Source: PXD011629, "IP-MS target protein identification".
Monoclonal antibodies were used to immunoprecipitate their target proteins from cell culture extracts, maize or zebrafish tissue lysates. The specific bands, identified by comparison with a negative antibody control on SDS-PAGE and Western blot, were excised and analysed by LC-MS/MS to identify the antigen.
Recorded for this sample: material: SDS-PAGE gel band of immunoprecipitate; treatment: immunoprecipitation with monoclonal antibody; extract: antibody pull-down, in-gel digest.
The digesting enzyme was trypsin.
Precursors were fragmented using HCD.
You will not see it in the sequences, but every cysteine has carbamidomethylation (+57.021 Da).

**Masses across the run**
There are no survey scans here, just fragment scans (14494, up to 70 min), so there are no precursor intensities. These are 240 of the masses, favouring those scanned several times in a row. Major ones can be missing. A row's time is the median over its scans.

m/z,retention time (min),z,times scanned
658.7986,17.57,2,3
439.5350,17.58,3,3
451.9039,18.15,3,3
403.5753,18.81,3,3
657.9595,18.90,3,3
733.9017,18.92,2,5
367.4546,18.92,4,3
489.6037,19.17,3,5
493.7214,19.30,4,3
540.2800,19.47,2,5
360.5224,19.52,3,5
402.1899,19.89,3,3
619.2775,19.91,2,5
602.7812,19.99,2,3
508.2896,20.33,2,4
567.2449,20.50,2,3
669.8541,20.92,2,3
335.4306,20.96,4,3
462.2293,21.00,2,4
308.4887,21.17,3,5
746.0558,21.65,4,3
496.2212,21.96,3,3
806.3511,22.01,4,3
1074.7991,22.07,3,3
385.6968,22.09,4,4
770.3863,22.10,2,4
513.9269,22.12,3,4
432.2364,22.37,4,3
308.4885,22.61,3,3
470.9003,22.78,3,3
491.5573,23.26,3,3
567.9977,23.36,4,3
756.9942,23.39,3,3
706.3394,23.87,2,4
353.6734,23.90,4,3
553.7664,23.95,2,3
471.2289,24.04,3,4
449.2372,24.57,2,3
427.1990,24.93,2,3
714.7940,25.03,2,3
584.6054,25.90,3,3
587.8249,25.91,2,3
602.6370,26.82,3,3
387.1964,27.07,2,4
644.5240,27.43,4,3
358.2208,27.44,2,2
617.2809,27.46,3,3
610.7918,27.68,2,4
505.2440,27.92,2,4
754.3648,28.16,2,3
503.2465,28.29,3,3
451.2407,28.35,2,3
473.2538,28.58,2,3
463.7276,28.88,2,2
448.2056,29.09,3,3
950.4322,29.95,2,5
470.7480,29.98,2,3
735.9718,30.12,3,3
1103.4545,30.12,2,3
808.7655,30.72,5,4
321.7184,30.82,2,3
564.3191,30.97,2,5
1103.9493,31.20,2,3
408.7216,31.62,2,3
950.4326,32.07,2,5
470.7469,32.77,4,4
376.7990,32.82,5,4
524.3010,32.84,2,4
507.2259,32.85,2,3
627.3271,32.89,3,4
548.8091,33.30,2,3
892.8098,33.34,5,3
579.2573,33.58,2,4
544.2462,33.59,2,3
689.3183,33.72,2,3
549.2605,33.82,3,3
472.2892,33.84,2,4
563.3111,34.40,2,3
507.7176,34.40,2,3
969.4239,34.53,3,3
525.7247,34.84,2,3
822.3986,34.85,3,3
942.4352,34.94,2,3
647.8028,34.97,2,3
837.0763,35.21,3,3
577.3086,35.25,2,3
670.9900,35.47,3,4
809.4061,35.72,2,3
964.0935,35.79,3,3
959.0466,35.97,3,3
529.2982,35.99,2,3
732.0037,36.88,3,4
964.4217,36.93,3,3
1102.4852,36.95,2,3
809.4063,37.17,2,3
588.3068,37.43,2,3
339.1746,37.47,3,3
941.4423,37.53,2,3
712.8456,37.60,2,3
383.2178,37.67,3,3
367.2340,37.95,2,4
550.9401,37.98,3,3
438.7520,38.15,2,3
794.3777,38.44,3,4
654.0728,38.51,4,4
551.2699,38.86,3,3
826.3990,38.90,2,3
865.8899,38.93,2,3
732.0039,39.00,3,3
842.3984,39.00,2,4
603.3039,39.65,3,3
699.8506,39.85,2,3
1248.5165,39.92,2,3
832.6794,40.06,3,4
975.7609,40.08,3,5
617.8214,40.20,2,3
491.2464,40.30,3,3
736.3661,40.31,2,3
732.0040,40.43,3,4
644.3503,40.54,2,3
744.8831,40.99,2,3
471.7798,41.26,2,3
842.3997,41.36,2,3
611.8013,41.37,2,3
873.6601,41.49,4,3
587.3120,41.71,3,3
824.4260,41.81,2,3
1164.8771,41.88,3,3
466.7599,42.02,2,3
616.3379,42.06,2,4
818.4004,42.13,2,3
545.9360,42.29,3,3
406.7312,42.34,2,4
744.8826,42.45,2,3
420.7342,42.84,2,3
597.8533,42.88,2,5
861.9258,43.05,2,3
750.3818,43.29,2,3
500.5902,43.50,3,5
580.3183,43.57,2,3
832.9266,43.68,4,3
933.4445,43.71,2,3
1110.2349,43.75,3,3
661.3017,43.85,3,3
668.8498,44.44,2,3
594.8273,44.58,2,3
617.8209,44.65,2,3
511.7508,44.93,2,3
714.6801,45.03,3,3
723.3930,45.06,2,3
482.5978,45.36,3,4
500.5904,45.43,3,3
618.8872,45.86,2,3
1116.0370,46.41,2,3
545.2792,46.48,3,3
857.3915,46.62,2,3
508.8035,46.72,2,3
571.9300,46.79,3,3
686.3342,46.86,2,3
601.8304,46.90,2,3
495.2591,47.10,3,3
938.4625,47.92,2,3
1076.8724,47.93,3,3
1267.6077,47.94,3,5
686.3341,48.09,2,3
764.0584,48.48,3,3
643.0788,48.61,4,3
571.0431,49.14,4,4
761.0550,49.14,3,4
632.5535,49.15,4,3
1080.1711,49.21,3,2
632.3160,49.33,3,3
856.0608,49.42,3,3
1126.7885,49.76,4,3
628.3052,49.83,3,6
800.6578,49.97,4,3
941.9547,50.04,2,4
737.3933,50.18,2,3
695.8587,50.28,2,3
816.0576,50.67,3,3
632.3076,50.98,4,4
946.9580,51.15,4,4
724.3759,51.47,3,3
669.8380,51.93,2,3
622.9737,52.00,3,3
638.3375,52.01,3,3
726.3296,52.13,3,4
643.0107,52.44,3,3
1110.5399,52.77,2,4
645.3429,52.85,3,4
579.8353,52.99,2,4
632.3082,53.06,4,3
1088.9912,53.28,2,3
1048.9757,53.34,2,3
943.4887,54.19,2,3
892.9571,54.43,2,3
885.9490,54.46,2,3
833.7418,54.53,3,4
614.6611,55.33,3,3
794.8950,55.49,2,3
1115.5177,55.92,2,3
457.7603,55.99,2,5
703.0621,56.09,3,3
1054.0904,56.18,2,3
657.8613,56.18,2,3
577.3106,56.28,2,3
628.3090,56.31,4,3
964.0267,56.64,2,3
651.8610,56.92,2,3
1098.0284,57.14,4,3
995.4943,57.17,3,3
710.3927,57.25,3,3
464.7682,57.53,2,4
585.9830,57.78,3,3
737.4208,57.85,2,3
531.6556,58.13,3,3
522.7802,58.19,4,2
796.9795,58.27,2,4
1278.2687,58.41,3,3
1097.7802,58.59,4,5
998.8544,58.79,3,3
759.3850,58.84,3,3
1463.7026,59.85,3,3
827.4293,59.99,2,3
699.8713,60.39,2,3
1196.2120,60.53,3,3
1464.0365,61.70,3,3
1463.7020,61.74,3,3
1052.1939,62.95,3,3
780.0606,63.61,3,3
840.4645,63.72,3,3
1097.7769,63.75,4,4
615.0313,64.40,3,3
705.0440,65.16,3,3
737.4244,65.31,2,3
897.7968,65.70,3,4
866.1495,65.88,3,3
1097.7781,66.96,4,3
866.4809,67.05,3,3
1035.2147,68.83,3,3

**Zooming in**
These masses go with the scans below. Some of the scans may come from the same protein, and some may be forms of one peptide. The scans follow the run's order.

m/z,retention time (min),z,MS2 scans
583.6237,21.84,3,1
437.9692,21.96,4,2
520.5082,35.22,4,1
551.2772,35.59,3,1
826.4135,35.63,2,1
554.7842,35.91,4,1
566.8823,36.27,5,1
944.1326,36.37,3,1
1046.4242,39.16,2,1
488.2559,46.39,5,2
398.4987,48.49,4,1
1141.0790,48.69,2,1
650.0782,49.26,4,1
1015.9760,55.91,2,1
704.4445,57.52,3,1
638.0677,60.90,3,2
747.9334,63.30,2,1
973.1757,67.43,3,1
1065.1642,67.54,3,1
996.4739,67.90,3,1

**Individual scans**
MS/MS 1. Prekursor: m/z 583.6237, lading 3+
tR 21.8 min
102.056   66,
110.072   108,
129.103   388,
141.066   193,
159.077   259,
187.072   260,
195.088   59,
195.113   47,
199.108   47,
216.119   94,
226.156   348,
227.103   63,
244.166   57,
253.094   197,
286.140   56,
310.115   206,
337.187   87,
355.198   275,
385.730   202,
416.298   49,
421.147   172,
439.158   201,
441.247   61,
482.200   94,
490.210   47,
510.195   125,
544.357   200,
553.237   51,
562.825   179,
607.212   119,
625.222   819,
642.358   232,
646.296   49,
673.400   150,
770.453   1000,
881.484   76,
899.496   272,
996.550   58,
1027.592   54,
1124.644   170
Peaks accounted for:
| m/z | ion |
|---|---|
| 416.298 | y3+ |
| 544.357 | y4+ |
| 673.400 | y5+ |
| 770.453 | y6+ |
| 385.730 | y6++ |
| 899.496 | y7+ |
| 1027.592 | y8+ |
| 1124.644 | y9+ |
| 562.825 | y9++ |
| 187.072 | b2+ |
| 510.195 | b5+ |
| 625.222 | b6+ |
| 490.210 | b9++ |
| 129.103 | y1-H2O+ |
| 881.484 | y7-H2O+ |
| 441.247 | y7-H2O++ |
| 607.212 | b6-H2O+ |
| 159.077 | a2+ |
| 482.200 | a5+ |
| 195.088 | int GH |
| 199.108 | int EP-CO |
| 226.156 | int PK |
| 227.103 | int EP |
| 253.094 | int HD |
| 310.115 | int GHD |
| 337.187 | int PKE-H2O |
| 355.198 | int PKE |
| 439.158 | int EGHD |
| 102.056 | immonium E |
| 110.072 | immonium H |
Proposed sequence: GEEGHDPKEPEQLRK, probability 99%
Protein: Heterogeneous nuclear ribonucleoprotein A3 (HNRNPA3, P51991, Homo sapiens)

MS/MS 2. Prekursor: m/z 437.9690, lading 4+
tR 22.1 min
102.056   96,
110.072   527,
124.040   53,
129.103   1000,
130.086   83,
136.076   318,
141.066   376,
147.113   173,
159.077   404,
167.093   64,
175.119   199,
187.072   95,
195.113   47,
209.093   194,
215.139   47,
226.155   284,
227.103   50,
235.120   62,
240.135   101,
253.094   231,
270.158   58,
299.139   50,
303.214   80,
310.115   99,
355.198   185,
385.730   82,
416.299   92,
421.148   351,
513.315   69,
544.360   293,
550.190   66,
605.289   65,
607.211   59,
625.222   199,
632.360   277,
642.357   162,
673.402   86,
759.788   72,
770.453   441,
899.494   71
Same neutral mass as scan 1, at another charge and at about the same time. Shared peaks include that scan's b2+, b6+, y3+, y4+, y5+, y6+, y6++ and y7+.
Peaks accounted for:
| m/z | ion |
|---|---|
| 147.113 | y1+ |
| 303.214 | y2+ |
| 416.299 | y3+ |
| 544.360 | y4+ |
| 673.402 | y5+ |
| 770.453 | y6+ |
| 385.730 | y6++ |
| 899.494 | y7+ |
| 187.072 | b2+ |
| 625.222 | b6+ |
| 129.103 | y1-H2O+ |
| 130.086 | y1-NH3+ |
| 607.211 | b6-H2O+ |
| 159.077 | a2+ |
| 310.115 | int GHD |
| 355.198 | int PKE |
| 102.056 | immonium E |
| 110.072 | immonium H |
Proposed sequence: GEEGHDPKEPEQLRK, probability 99%
Protein: Heterogeneous nuclear ribonucleoprotein A3 (HNRNPA3, P51991, Homo sapiens)

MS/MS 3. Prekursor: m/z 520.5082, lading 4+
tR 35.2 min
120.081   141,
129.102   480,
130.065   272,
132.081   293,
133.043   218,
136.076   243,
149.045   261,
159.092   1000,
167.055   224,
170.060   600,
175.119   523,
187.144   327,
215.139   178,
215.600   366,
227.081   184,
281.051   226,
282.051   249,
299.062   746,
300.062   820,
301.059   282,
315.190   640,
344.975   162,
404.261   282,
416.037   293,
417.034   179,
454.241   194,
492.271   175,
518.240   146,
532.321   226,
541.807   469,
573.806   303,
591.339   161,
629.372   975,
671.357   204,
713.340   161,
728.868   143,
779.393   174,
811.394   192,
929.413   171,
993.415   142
Peaks accounted for:
| m/z | ion |
|---|---|
| 175.119 | y1+ |
| 404.261 | y3+ |
| 532.321 | y4+ |
| 629.372 | y5+ |
| 315.190 | y5++ |
| 573.806 | y9++ |
| 811.394 | y13++ |
| 541.807 | y9-CH4SO++ |
| 779.393 | y13-CH4SO++ |
| 518.240 | int VM[Oxidation]RD |
| 133.043 | immonium C(cam) |
| 159.092 | immonium W |
Proposed sequence: WGTLTDCVVM[Oxidation]RDPQTKR, probability 90%
Protein: Heterogeneous nuclear ribonucleoprotein A3 (HNRNPA3, P51991, Homo sapiens)

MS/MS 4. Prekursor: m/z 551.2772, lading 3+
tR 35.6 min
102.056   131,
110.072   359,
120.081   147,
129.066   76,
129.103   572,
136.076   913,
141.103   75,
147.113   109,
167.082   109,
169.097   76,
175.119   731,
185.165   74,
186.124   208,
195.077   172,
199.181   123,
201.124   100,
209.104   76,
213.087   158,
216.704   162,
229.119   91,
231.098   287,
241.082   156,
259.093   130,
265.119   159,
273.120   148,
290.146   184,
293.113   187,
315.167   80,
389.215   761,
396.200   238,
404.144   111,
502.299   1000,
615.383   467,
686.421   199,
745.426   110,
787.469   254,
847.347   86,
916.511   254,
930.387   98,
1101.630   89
Peaks accounted for:
| m/z | ion |
|---|---|
| 175.119 | y1+ |
| 290.146 | y2+ |
| 389.215 | y3+ |
| 502.299 | y4+ |
| 615.383 | y5+ |
| 686.421 | y6+ |
| 787.469 | y7+ |
| 916.511 | y8+ |
| 1101.630 | y10+ |
| 259.093 | b2+ |
| 273.120 | y2-NH3+ |
| 241.082 | b2-H2O+ |
| 404.144 | b3-H2O+ |
| 847.347 | b7-H2O+ |
| 102.056 | a1+ |
| 231.098 | a2+ |
| 186.124 | int GK |
| 265.119 | int EY-CO |
| 293.113 | int EY |
| 315.167 | int EGK |
| 136.076 | immonium Y |
Proposed sequence: EEYEGKETALLVDR, probability 99%
Protein: Cleavage stimulation factor subunit 3 (CSTF3, Q12996, Homo sapiens)

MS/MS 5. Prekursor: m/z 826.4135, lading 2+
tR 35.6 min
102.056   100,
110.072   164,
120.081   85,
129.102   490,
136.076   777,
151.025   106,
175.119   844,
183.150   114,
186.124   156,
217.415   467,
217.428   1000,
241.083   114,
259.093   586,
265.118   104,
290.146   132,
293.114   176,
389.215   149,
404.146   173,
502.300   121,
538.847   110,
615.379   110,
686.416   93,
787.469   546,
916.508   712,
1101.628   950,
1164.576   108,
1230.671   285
The same neutral mass as scan 4, at another charge and at about the same time. Recurring here: scan 4's y2+, y3+, y4+, y5+, y6+, y7+, y8+ and y10+.
Peaks accounted for:
| m/z | ion |
|---|---|
| 175.119 | y1+ |
| 290.146 | y2+ |
| 389.215 | y3+ |
| 502.300 | y4+ |
| 615.379 | y5+ |
| 686.416 | y6+ |
| 787.469 | y7+ |
| 916.508 | y8+ |
| 1101.628 | y10+ |
| 1230.671 | y11+ |
| 259.093 | b2+ |
| 241.083 | b2-H2O+ |
| 404.146 | b3-H2O+ |
| 102.056 | a1+ |
| 186.124 | int GK |
| 265.118 | int EY-CO |
| 293.114 | int EY |
| 136.076 | immonium Y |
Proposed sequence: EEYEGKETALLVDR, probability 99%
Protein: Cleavage stimulation factor subunit 3 (CSTF3, Q12996, Homo sapiens)

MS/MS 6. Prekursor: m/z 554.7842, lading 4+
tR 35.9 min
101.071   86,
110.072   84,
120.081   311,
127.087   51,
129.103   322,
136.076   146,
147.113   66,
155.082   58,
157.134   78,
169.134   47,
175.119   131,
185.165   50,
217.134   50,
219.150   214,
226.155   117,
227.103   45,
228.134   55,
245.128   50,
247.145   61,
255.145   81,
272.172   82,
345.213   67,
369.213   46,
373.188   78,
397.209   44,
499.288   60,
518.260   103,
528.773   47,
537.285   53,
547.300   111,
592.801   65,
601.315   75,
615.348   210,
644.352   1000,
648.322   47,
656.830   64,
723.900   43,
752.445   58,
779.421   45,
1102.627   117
Peaks accounted for:
| m/z | ion |
|---|---|
| 175.119 | y1+ |
| 272.172 | y2+ |
| 547.300 | y4+ |
| 644.352 | y5+ |
| 226.155 | b2+ |
| 518.260 | b4+ |
| 528.773 | b9++ |
| 592.801 | b10++ |
| 656.830 | b11++ |
| 255.145 | y2-NH3+ |
| 648.322 | b11-NH3++ |
| 217.134 | int PF-CO |
| 227.103 | int PE |
| 245.128 | int PF |
| 373.188 | int PFQ |
| 101.071 | immonium Q |
| 120.081 | immonium F |
| 136.076 | immonium Y |
Proposed sequence: KPEYPKPDTQQM[Oxidation]IPFQPR, probability 99%
Protein: Cleavage stimulation factor subunit 3 (CSTF3, Q12996, Homo sapiens)

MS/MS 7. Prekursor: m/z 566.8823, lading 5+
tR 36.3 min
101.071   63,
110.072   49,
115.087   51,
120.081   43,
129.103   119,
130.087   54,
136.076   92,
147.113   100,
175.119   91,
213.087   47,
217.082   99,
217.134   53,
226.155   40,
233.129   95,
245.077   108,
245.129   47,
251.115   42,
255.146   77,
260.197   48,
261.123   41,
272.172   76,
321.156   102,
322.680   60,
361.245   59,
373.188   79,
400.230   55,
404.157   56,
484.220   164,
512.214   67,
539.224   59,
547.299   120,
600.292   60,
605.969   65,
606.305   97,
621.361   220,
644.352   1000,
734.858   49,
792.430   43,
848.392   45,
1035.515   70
Relative to scan 6, the neutral mass is about 614.27 Da heavier. The peaks in common include scan 6's y1+, y2+, y4+ and y5+.
Peaks accounted for:
| m/z | ion |
|---|---|
| 175.119 | y1+ |
| 272.172 | y2+ |
| 400.230 | y3+ |
| 547.299 | y4+ |
| 644.352 | y5+ |
| 322.680 | y5++ |
| 245.077 | b2+ |
| 600.292 | b15+++ |
| 255.146 | y2-NH3+ |
| 1035.515 | y17-H2O++ |
| 217.082 | a2+ |
| 213.087 | int PD |
| 217.134 | int PF-CO |
| 226.155 | int KP |
| 233.129 | int YP-CO |
| 245.129 | int PF |
| 261.123 | int YP |
| 373.188 | int PFQ |
| 404.157 | int QQM[Oxidation] |
| 101.071 | immonium Q |
| 120.081 | immonium F |
| 136.076 | immonium Y |
Proposed sequence: DEVDRKPEYPKPDTQQM[Oxidation]IPFQPR, probability 90%
Protein: Cleavage stimulation factor subunit 3 (CSTF3, Q12996, Homo sapiens)

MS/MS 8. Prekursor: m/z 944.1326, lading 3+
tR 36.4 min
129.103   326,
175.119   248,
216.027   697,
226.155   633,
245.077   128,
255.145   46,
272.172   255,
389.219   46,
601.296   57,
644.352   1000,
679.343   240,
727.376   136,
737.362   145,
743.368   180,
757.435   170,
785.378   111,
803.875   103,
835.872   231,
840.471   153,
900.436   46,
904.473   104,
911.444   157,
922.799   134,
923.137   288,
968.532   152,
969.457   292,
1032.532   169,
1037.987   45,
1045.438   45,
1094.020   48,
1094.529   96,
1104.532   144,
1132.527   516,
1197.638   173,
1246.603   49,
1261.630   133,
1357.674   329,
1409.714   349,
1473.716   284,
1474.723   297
Same neutral mass as scan 7, at another charge and at about the same time. The peaks in common include scan 7's b2+, y1+, y2+ and y5+.
Peaks accounted for:
| m/z | ion |
|---|---|
| 175.119 | y1+ |
| 272.172 | y2+ |
| 644.352 | y5+ |
| 757.435 | y6+ |
| 904.473 | y7+ |
| 1032.532 | y8+ |
| 1261.630 | y10+ |
| 1473.716 | y12+ |
| 737.362 | y12++ |
| 245.077 | b2+ |
| 743.368 | b6+ |
| 969.457 | b8+ |
| 1132.527 | b9+ |
| 1357.674 | b11+ |
| 679.343 | b11++ |
| 785.378 | b13++ |
| 1094.020 | b18++ |
| 255.145 | y2-NH3+ |
| 840.471 | y7-CH4SO+ |
| 968.532 | y8-CH4SO+ |
| 1197.638 | y10-CH4SO+ |
| 1409.714 | y12-CH4SO+ |
| 1104.532 | a9+ |
| 922.799 | p-CH4SO+++ |
| 226.155 | int KP |
| 389.219 | int YPK |
| 923.137 | p-CH4SO+++ 13C |
| 1094.529 | b18++ 13C |
| 1474.723 | y12+ 13C |
Proposed sequence: DEVDRKPEYPKPDTQQM[Oxidation]IPFQPR, probability 99%
Protein: Cleavage stimulation factor subunit 3 (CSTF3, Q12996, Homo sapiens)

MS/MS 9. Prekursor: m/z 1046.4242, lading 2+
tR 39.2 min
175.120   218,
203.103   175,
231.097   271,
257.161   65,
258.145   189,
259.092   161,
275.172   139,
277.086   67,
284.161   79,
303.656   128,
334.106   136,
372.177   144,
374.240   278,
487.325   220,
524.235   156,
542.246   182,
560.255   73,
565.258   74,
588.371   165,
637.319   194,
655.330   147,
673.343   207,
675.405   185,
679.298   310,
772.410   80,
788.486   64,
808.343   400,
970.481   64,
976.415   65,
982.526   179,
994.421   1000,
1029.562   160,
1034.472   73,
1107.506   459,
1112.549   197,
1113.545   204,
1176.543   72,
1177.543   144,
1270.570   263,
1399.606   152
Peaks accounted for:
| m/z | ion |
|---|---|
| 175.120 | y1+ |
| 565.258 | y5+ |
| 679.298 | y6+ |
| 808.343 | y7+ |
| 994.421 | y8+ |
| 1107.506 | y9+ |
| 1270.570 | y10+ |
| 1399.606 | y11+ |
| 231.097 | b2+ |
| 976.415 | y8-H2O+ |
| 203.103 | a2+ |
| 259.092 | int EE |
| 277.086 | int M[Oxidation]E |
| 334.106 | int ADM[Oxidation] |
Proposed sequence: TEADM[Oxidation]EEYIWENSSSER, probability 99%
Protein: Small ribosomal subunit protein mS35 (MRPS35, P82673, Homo sapiens)

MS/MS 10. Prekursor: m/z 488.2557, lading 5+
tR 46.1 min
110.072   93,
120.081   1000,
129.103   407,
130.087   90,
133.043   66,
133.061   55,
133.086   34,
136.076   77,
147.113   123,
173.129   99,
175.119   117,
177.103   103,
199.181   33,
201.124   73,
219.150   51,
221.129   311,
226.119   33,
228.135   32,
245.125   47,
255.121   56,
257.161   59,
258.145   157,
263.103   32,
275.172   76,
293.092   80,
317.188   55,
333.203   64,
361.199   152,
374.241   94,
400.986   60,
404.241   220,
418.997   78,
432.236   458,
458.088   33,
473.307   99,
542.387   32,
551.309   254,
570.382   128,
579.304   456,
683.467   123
Peaks accounted for:
| m/z | ion |
|---|---|
| 147.113 | y1+ |
| 275.172 | y2+ |
| 374.241 | y3+ |
| 473.307 | y4+ |
| 361.199 | b3+ |
| 432.236 | b4+ |
| 579.304 | b5+ |
| 129.103 | y1-H2O+ |
| 130.087 | y1-NH3+ |
| 257.161 | y2-H2O+ |
| 258.145 | y2-NH3+ |
| 333.203 | a3+ |
| 404.241 | a4+ |
| 551.309 | a5+ |
| 173.129 | int VT-CO |
| 201.124 | int VT |
| 228.135 | int VQ |
| 263.103 | int FD |
| 110.072 | immonium H |
| 120.081 | immonium F |
Proposed sequence: RGFAFVTFDDHDTVDKIVVQK, probability 90%
Protein: Heterogeneous nuclear ribonucleoprotein A3 (HNRNPA3, P51991, Homo sapiens)

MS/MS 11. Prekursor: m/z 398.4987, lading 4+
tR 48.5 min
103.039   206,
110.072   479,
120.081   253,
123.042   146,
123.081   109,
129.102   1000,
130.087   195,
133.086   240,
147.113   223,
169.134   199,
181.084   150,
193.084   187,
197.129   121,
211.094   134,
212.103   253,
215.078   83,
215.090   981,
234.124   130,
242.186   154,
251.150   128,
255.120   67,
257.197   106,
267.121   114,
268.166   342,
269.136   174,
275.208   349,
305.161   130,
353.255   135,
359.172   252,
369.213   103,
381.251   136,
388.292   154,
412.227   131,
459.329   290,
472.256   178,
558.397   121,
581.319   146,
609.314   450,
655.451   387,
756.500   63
Peaks accounted for:
| m/z | ion |
|---|---|
| 147.113 | y1+ |
| 275.208 | y2+ |
| 388.292 | y3+ |
| 459.329 | y4+ |
| 558.397 | y5+ |
| 655.451 | y6+ |
| 756.500 | y7+ |
| 472.256 | b4+ |
| 129.102 | y1-H2O+ |
| 130.087 | y1-NH3+ |
| 257.197 | y2-H2O+ |
| 268.166 | int PVA |
| 359.172 | int PNF |
| 369.213 | int TPVA |
| 381.251 | int PVAI |
| 609.314 | int PNFLH |
| 110.072 | immonium H |
| 120.081 | immonium F |
Proposed sequence: IPNFLHLTPVAIKK, probability 99%
Protein: Small ribosomal subunit protein mS35 (MRPS35, P82673, Homo sapiens)

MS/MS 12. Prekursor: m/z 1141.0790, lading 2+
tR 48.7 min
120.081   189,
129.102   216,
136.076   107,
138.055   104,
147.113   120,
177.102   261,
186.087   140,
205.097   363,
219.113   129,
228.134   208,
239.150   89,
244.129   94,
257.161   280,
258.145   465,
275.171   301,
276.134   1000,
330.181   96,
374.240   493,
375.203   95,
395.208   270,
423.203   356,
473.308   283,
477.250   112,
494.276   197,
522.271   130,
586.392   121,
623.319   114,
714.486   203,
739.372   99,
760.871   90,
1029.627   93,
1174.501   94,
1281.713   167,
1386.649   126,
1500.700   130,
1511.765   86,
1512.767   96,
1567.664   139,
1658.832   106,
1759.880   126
Relative to scan 10, this peptide measures about 156.10 Da lighter. Recurring here: scan 10's y1+, y2+, y3+ and y4+. Moved by the same mass: that scan's b3+ to 205.097 (b2+ here), b4+ to 276.134 (b3+ here), b5+ to 423.203 (b4+ here).
Peaks accounted for:
| m/z | ion |
|---|---|
| 147.113 | y1+ |
| 275.171 | y2+ |
| 374.240 | y3+ |
| 473.308 | y4+ |
| 586.392 | y5+ |
| 714.486 | y6+ |
| 1029.627 | y9+ |
| 1281.713 | y11+ |
| 1511.765 | y13+ |
| 1658.832 | y14+ |
| 1759.880 | y15+ |
| 205.097 | b2+ |
| 276.134 | b3+ |
| 423.203 | b4+ |
| 522.271 | b5+ |
| 623.319 | b6+ |
| 1567.664 | b14+ |
| 129.102 | y1-H2O+ |
| 257.161 | y2-H2O+ |
| 258.145 | y2-NH3+ |
| 177.102 | a2+ |
| 395.208 | a4+ |
| 494.276 | a5+ |
| 219.113 | int FA |
| 228.134 | int VQ |
| 244.129 | int DK |
| 120.081 | immonium F |
| 1512.767 | y13+ 13C |
Proposed sequence: GFAFVTFDDHDTVDKIVVQK, probability 99%
Protein: Heterogeneous nuclear ribonucleoprotein A3 (HNRNPA3, P51991, Homo sapiens)

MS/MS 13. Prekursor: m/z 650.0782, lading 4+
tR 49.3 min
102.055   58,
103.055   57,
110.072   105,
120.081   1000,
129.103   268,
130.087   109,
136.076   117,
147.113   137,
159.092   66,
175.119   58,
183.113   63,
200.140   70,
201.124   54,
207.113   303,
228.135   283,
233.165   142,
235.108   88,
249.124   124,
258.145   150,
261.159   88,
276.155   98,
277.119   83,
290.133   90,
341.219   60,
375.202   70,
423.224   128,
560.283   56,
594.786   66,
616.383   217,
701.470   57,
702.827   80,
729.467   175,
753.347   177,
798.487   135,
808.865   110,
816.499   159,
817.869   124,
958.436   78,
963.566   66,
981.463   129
Peaks accounted for:
| m/z | ion |
|---|---|
| 147.113 | y1+ |
| 276.155 | y2+ |
| 423.224 | y3+ |
| 560.283 | y4+ |
| 594.786 | y9++ |
| 702.827 | y11++ |
| 753.347 | y12++ |
| 817.869 | y13++ |
| 616.383 | b6+ |
| 729.467 | b7+ |
| 816.499 | b8+ |
| 963.566 | b9+ |
| 129.103 | y1-H2O+ |
| 130.087 | y1-NH3+ |
| 258.145 | y2-H2O+ |
| 808.865 | y13-H2O++ |
| 798.487 | b8-H2O+ |
| 701.470 | a7+ |
| 183.113 | int LS-H2O |
| 201.124 | int LS |
| 207.113 | int SF-CO |
| 228.135 | int IGG |
| 233.165 | int LF-CO |
| 235.108 | int SF |
| 249.124 | int FE-CO |
| 261.159 | int LF |
| 277.119 | int FE |
| 341.219 | int IGGL |
| 375.202 | int FIGG |
| 102.055 | immonium E |
| 110.072 | immonium H |
| 120.081 | immonium F |
Proposed sequence: KLFIGGLSFETTDDS[Formyl]LREHFEK, probability 80%
Protein: Heterogeneous nuclear ribonucleoprotein A3 (HNRNPA3, P51991, Homo sapiens), if the peptide is right

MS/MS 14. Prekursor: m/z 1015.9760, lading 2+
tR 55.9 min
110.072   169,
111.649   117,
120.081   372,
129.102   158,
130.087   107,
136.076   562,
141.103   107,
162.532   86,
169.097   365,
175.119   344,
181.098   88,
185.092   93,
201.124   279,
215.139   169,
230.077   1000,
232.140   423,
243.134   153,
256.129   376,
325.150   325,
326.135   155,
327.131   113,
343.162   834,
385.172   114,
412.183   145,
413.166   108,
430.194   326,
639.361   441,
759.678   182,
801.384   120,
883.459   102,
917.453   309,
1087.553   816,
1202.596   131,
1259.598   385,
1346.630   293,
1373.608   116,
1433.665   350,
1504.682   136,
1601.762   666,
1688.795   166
Peaks accounted for:
| m/z | ion |
|---|---|
| 175.119 | y1+ |
| 232.140 | y2+ |
| 639.361 | y5+ |
| 917.453 | y7+ |
| 1087.553 | y9+ |
| 1202.596 | y10+ |
| 1259.598 | y11+ |
| 1346.630 | y12+ |
| 1433.665 | y13+ |
| 1601.762 | y15+ |
| 801.384 | y15++ |
| 1688.795 | y16+ |
| 230.077 | b2+ |
| 343.162 | b3+ |
| 430.194 | b4+ |
| 325.150 | b3-H2O+ |
| 326.135 | b3-NH3+ |
| 412.183 | b4-H2O+ |
| 413.166 | b4-NH3+ |
| 141.103 | int PA-CO |
| 169.097 | int PA |
| 185.092 | int SP |
| 201.124 | int LS |
| 256.129 | int SPA |
| 120.081 | immonium F |
| 136.076 | immonium Y |
Proposed sequence: NDLSPASSGN[Deamidated]AVYDFFIGR, probability 99%
Protein: Delta(14)-sterol reductase LBR (LBR, Q14739, Homo sapiens)

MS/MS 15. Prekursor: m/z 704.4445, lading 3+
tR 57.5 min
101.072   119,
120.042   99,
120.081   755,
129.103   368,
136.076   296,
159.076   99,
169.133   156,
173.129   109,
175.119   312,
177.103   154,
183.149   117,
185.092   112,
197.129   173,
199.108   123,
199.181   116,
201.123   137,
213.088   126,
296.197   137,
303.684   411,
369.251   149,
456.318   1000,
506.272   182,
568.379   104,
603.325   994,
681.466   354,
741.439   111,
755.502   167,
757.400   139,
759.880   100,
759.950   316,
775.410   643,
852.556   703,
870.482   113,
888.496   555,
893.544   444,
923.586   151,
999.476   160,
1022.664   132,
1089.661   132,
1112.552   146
Peaks accounted for:
| m/z | ion |
|---|---|
| 456.318 | y4+ |
| 755.502 | y7+ |
| 852.556 | y8+ |
| 923.586 | y9+ |
| 1022.664 | y10+ |
| 568.379 | b6+ |
| 681.466 | b7+ |
| 893.544 | b9+ |
| 1089.661 | b11+ |
| 129.103 | y1-H2O+ |
| 369.251 | y7-H2O++ |
| 296.197 | b3-NH3+ |
Proposed sequence: AKLAAIIPDPVVAPSIVPVLK, probability 90%
Protein: Cleavage stimulation factor subunit 3 (CSTF3, Q12996, Homo sapiens)
Likely co-fragmented peptide: LSIQDNNVDLILATPPFSR (3+, m/z 705.05): y1+ 175.119, b2+ 201.123, y4+ 506.272, y5+ 603.325, y7+ 775.410, y8+ 888.496, b9+ 999.476, b10+ 1112.552

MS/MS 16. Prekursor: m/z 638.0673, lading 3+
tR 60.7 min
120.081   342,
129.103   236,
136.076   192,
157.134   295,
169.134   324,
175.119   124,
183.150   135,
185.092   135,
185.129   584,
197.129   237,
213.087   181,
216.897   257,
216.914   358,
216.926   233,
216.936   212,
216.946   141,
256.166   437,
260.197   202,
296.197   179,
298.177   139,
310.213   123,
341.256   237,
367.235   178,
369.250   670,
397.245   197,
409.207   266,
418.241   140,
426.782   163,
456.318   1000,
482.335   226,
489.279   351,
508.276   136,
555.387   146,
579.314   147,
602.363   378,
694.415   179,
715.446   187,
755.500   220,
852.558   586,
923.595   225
Against scan 15, the neutral mass is about 199.13 Da lighter. Shared peaks include that scan's y4+, y7+, y8+ and y9+. Shifted by that mass: scan 15's b6+ to 369.250 (b4+ here), b7+ to 482.335 (b5+ here), b9+ to 694.415 (b7+ here).
Peaks accounted for:
| m/z | ion |
|---|---|
| 260.197 | y2+ |
| 456.318 | y4+ |
| 555.387 | y5+ |
| 755.500 | y7+ |
| 852.558 | y8+ |
| 426.782 | y8++ |
| 923.595 | y9+ |
| 185.129 | b2+ |
| 256.166 | b3+ |
| 369.250 | b4+ |
| 482.335 | b5+ |
| 694.415 | b7+ |
| 129.103 | y1-H2O+ |
| 341.256 | y3-H2O+ |
| 157.134 | a2+ |
| 169.134 | int PV-CO |
| 185.092 | int PS |
| 197.129 | int PV |
| 213.087 | int PD |
| 296.197 | int PVV |
| 298.177 | int PSI |
| 310.213 | int IVP |
| 367.235 | int PVVA |
| 397.245 | int PSIV |
| 409.207 | int PDPV |
| 508.276 | int PDPVV |
| 579.314 | int PDPVVA |
Proposed sequence: LAAIIPDPVVAPSIVPVLK, probability 99%
Protein: Cleavage stimulation factor subunit 3 (CSTF3, Q12996, Homo sapiens)

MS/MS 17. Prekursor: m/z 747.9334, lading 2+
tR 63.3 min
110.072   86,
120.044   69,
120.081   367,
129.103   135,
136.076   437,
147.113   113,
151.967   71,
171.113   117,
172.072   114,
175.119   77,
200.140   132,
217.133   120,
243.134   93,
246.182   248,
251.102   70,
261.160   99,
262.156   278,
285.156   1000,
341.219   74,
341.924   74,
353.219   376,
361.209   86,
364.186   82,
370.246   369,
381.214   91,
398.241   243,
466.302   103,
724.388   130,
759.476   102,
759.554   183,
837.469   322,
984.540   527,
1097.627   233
Peaks accounted for:
| m/z | ion |
|---|---|
| 147.113 | y1+ |
| 246.182 | y2+ |
| 361.209 | y3+ |
| 724.388 | y6+ |
| 837.469 | y7+ |
| 984.540 | y8+ |
| 1097.627 | y9+ |
| 171.113 | b2+ |
| 285.156 | b3+ |
| 398.241 | b4+ |
| 129.103 | y1-H2O+ |
| 381.214 | b4-NH3+ |
| 370.246 | a4+ |
| 172.072 | int GN |
| 251.102 | int SY |
| 261.160 | int LF |
| 341.219 | int NLL |
| 364.186 | int LSY |
| 120.081 | immonium F |
| 136.076 | immonium Y |
Proposed sequence: IGNLLFLSYLDVK, probability 99%
Protein: Volume-regulated anion channel subunit LRRC8C (LRRC8C, Q8TDW0, Homo sapiens)

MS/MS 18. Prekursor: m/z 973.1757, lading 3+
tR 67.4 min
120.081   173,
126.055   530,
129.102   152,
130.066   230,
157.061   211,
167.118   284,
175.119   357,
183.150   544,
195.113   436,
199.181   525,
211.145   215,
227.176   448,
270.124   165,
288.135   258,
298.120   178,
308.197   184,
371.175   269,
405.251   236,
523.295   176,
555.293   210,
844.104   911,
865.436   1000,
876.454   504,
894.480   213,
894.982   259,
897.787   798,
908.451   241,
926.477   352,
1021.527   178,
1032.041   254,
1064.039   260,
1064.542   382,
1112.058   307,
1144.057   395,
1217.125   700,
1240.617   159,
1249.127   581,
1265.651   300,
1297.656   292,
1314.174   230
Peaks accounted for:
| m/z | ion |
|---|---|
| 175.119 | y1+ |
| 555.293 | y8++ |
| 926.477 | y15++ |
| 1064.039 | y17++ |
| 1144.057 | y18++ |
| 1249.127 | y20++ |
| 1297.656 | y21++ |
| 865.436 | y21+++ |
| 897.787 | y22+++ |
| 227.176 | b2+ |
| 523.295 | y8-CH4SO++ |
| 894.480 | y15-CH4SO++ |
| 1032.041 | y17-CH4SO++ |
| 1112.058 | y18-CH4SO++ |
| 1217.125 | y20-CH4SO++ |
| 1240.617 | y20-NH3++ |
| 1265.651 | y21-CH4SO++ |
| 199.181 | a2+ |
| 308.197 | int LPP |
| 371.175 | int PIC |
| 405.251 | int LPPP |
| 120.081 | immonium F |
| 894.982 | y15-CH4SO++ 13C |
| 1064.542 | y17++ 13C |
Proposed sequence: LLPPPICFQGPFVQVDELM[Oxidation]EIFRR, probability 90%
Protein: Cleavage stimulation factor subunit 3 (CSTF3, Q12996, Homo sapiens)

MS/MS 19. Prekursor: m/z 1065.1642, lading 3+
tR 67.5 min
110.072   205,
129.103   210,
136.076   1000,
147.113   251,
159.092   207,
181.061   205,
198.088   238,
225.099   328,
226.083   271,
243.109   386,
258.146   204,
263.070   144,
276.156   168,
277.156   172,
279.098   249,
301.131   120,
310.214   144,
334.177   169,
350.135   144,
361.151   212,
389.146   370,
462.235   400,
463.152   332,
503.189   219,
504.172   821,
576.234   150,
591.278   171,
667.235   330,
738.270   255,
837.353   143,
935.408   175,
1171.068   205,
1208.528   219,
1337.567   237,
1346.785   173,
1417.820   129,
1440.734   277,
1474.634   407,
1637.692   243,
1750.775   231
Peaks accounted for:
| m/z | ion |
|---|---|
| 147.113 | y1+ |
| 276.156 | y2+ |
| 462.235 | y3+ |
| 591.278 | y4+ |
| 935.408 | y7+ |
| 1208.528 | y9+ |
| 1337.567 | y10+ |
| 1474.634 | y11+ |
| 1637.692 | y12+ |
| 1750.775 | y13+ |
| 243.109 | b2+ |
| 129.103 | y1-H2O+ |
| 258.146 | y2-H2O+ |
| 225.099 | b2-H2O+ |
| 226.083 | b2-NH3+ |
| 389.146 | b3-NH3+ |
| 503.189 | b4-H2O+ |
| 504.172 | b4-NH3+ |
| 667.235 | b5-NH3+ |
| 738.270 | b6-NH3+ |
| 277.156 | int YL |
| 279.098 | int YD |
| 301.131 | int YH |
| 334.177 | int YAV |
| 350.135 | int DYA |
| 110.072 | immonium H |
| 136.076 | immonium Y |
| 159.092 | immonium W |
Proposed sequence: QNYDYAVYLLTVLYHESWNTEEWEK, probability 90%
Protein: Small ribosomal subunit protein mS35 (MRPS35, P82673, Homo sapiens)

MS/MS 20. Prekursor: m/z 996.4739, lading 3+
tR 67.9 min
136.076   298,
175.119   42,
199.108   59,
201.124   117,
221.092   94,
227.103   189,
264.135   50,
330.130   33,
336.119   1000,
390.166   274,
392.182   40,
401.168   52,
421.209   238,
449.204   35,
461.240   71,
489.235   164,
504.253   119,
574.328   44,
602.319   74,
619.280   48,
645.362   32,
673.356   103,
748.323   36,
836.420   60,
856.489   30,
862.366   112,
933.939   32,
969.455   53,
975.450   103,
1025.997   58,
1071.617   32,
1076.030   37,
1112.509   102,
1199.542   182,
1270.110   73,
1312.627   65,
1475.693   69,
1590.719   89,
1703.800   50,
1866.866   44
Peaks accounted for:
| m/z | ion |
|---|---|
| 175.119 | y1+ |
| 504.253 | y4+ |
| 619.280 | y5+ |
| 748.323 | y6+ |
| 862.366 | y7+ |
| 975.450 | y8+ |
| 1112.509 | y9+ |
| 1199.542 | y10+ |
| 1312.627 | y11+ |
| 1475.693 | y12+ |
| 1590.719 | y13+ |
| 1703.800 | y14+ |
| 1866.866 | y15+ |
| 933.939 | y15++ |
| 969.455 | y16++ |
| 1025.997 | y17++ |
| 1270.110 | y21++ |
| 221.092 | b2+ |
| 336.119 | b3+ |
| 449.204 | b4+ |
| 421.209 | a4+ |
| 199.108 | int PE-CO |
| 201.124 | int LS |
| 227.103 | int PE |
| 390.166 | int PEY |
| 392.182 | int EYV |
| 489.235 | int PEYV |
| 602.319 | int PEYVL |
| 673.356 | int PEYVLA |
| 136.076 | immonium Y |
Proposed sequence: YGDIPEYVLAYIDYLSHLNEDNNTR, probability 99%
Protein: Cleavage stimulation factor subunit 3 (CSTF3, Q12996, Homo sapiens)

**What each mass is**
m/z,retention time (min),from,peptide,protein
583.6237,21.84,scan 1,GEEGHDPKEPEQLRK,HNRNPA3
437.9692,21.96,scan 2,GEEGHDPKEPEQLRK,HNRNPA3
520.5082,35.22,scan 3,WGTLTDCVVM[Oxidation]RDPQTKR,HNRNPA3
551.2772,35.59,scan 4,EEYEGKETALLVDR,CSTF3
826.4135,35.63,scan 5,EEYEGKETALLVDR,CSTF3
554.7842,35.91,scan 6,KPEYPKPDTQQM[Oxidation]IPFQPR,CSTF3
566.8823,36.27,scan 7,DEVDRKPEYPKPDTQQM[Oxidation]IPFQPR,CSTF3
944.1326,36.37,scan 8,DEVDRKPEYPKPDTQQM[Oxidation]IPFQPR,CSTF3
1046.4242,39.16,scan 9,TEADM[Oxidation]EEYIWENSSSER,MRPS35
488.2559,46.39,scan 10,RGFAFVTFDDHDTVDKIVVQK,HNRNPA3
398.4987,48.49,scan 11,IPNFLHLTPVAIKK,MRPS35
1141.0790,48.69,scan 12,GFAFVTFDDHDTVDKIVVQK,HNRNPA3
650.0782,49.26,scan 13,KLFIGGLSFETTDDS[Formyl]LREHFEK (uncertain),"HNRNPA3, if the peptide is right"
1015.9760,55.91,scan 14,NDLSPASSGN[Deamidated]AVYDFFIGR,LBR
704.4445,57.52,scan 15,AKLAAIIPDPVVAPSIVPVLK,CSTF3
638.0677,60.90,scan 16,LAAIIPDPVVAPSIVPVLK,CSTF3
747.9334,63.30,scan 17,IGNLLFLSYLDVK,LRRC8C
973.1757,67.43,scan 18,LLPPPICFQGPFVQVDELM[Oxidation]EIFRR,CSTF3
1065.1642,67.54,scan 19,QNYDYAVYLLTVLYHESWNTEEWEK,MRPS35
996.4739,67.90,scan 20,YGDIPEYVLAYIDYLSHLNEDNNTR,CSTF3

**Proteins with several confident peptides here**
- Scans 1, 2, 3, 10 and 12: 4 peptides of Heterogeneous nuclear ribonucleoprotein A3 (HNRNPA3, P51991, Homo sapiens). These scans cover residues 22-36, 58-74 and 167-187 of its 378 residues. Scan 13 may belong here too.
- Scans 4, 5, 6, 7, 8, 15, 16, 18 and 20: 7 peptides of Cleavage stimulation factor subunit 3 (CSTF3, Q12996, Homo sapiens). These scans cover residues 440-464, 514-527, 552-595 and 622-645 of its 717 residues.
- Scans 9, 11 and 19: 3 peptides of Small ribosomal subunit protein mS35 (MRPS35, P82673, Homo sapiens). These scans cover residues 108-121, 217-241 and 244-260 of its 323 residues.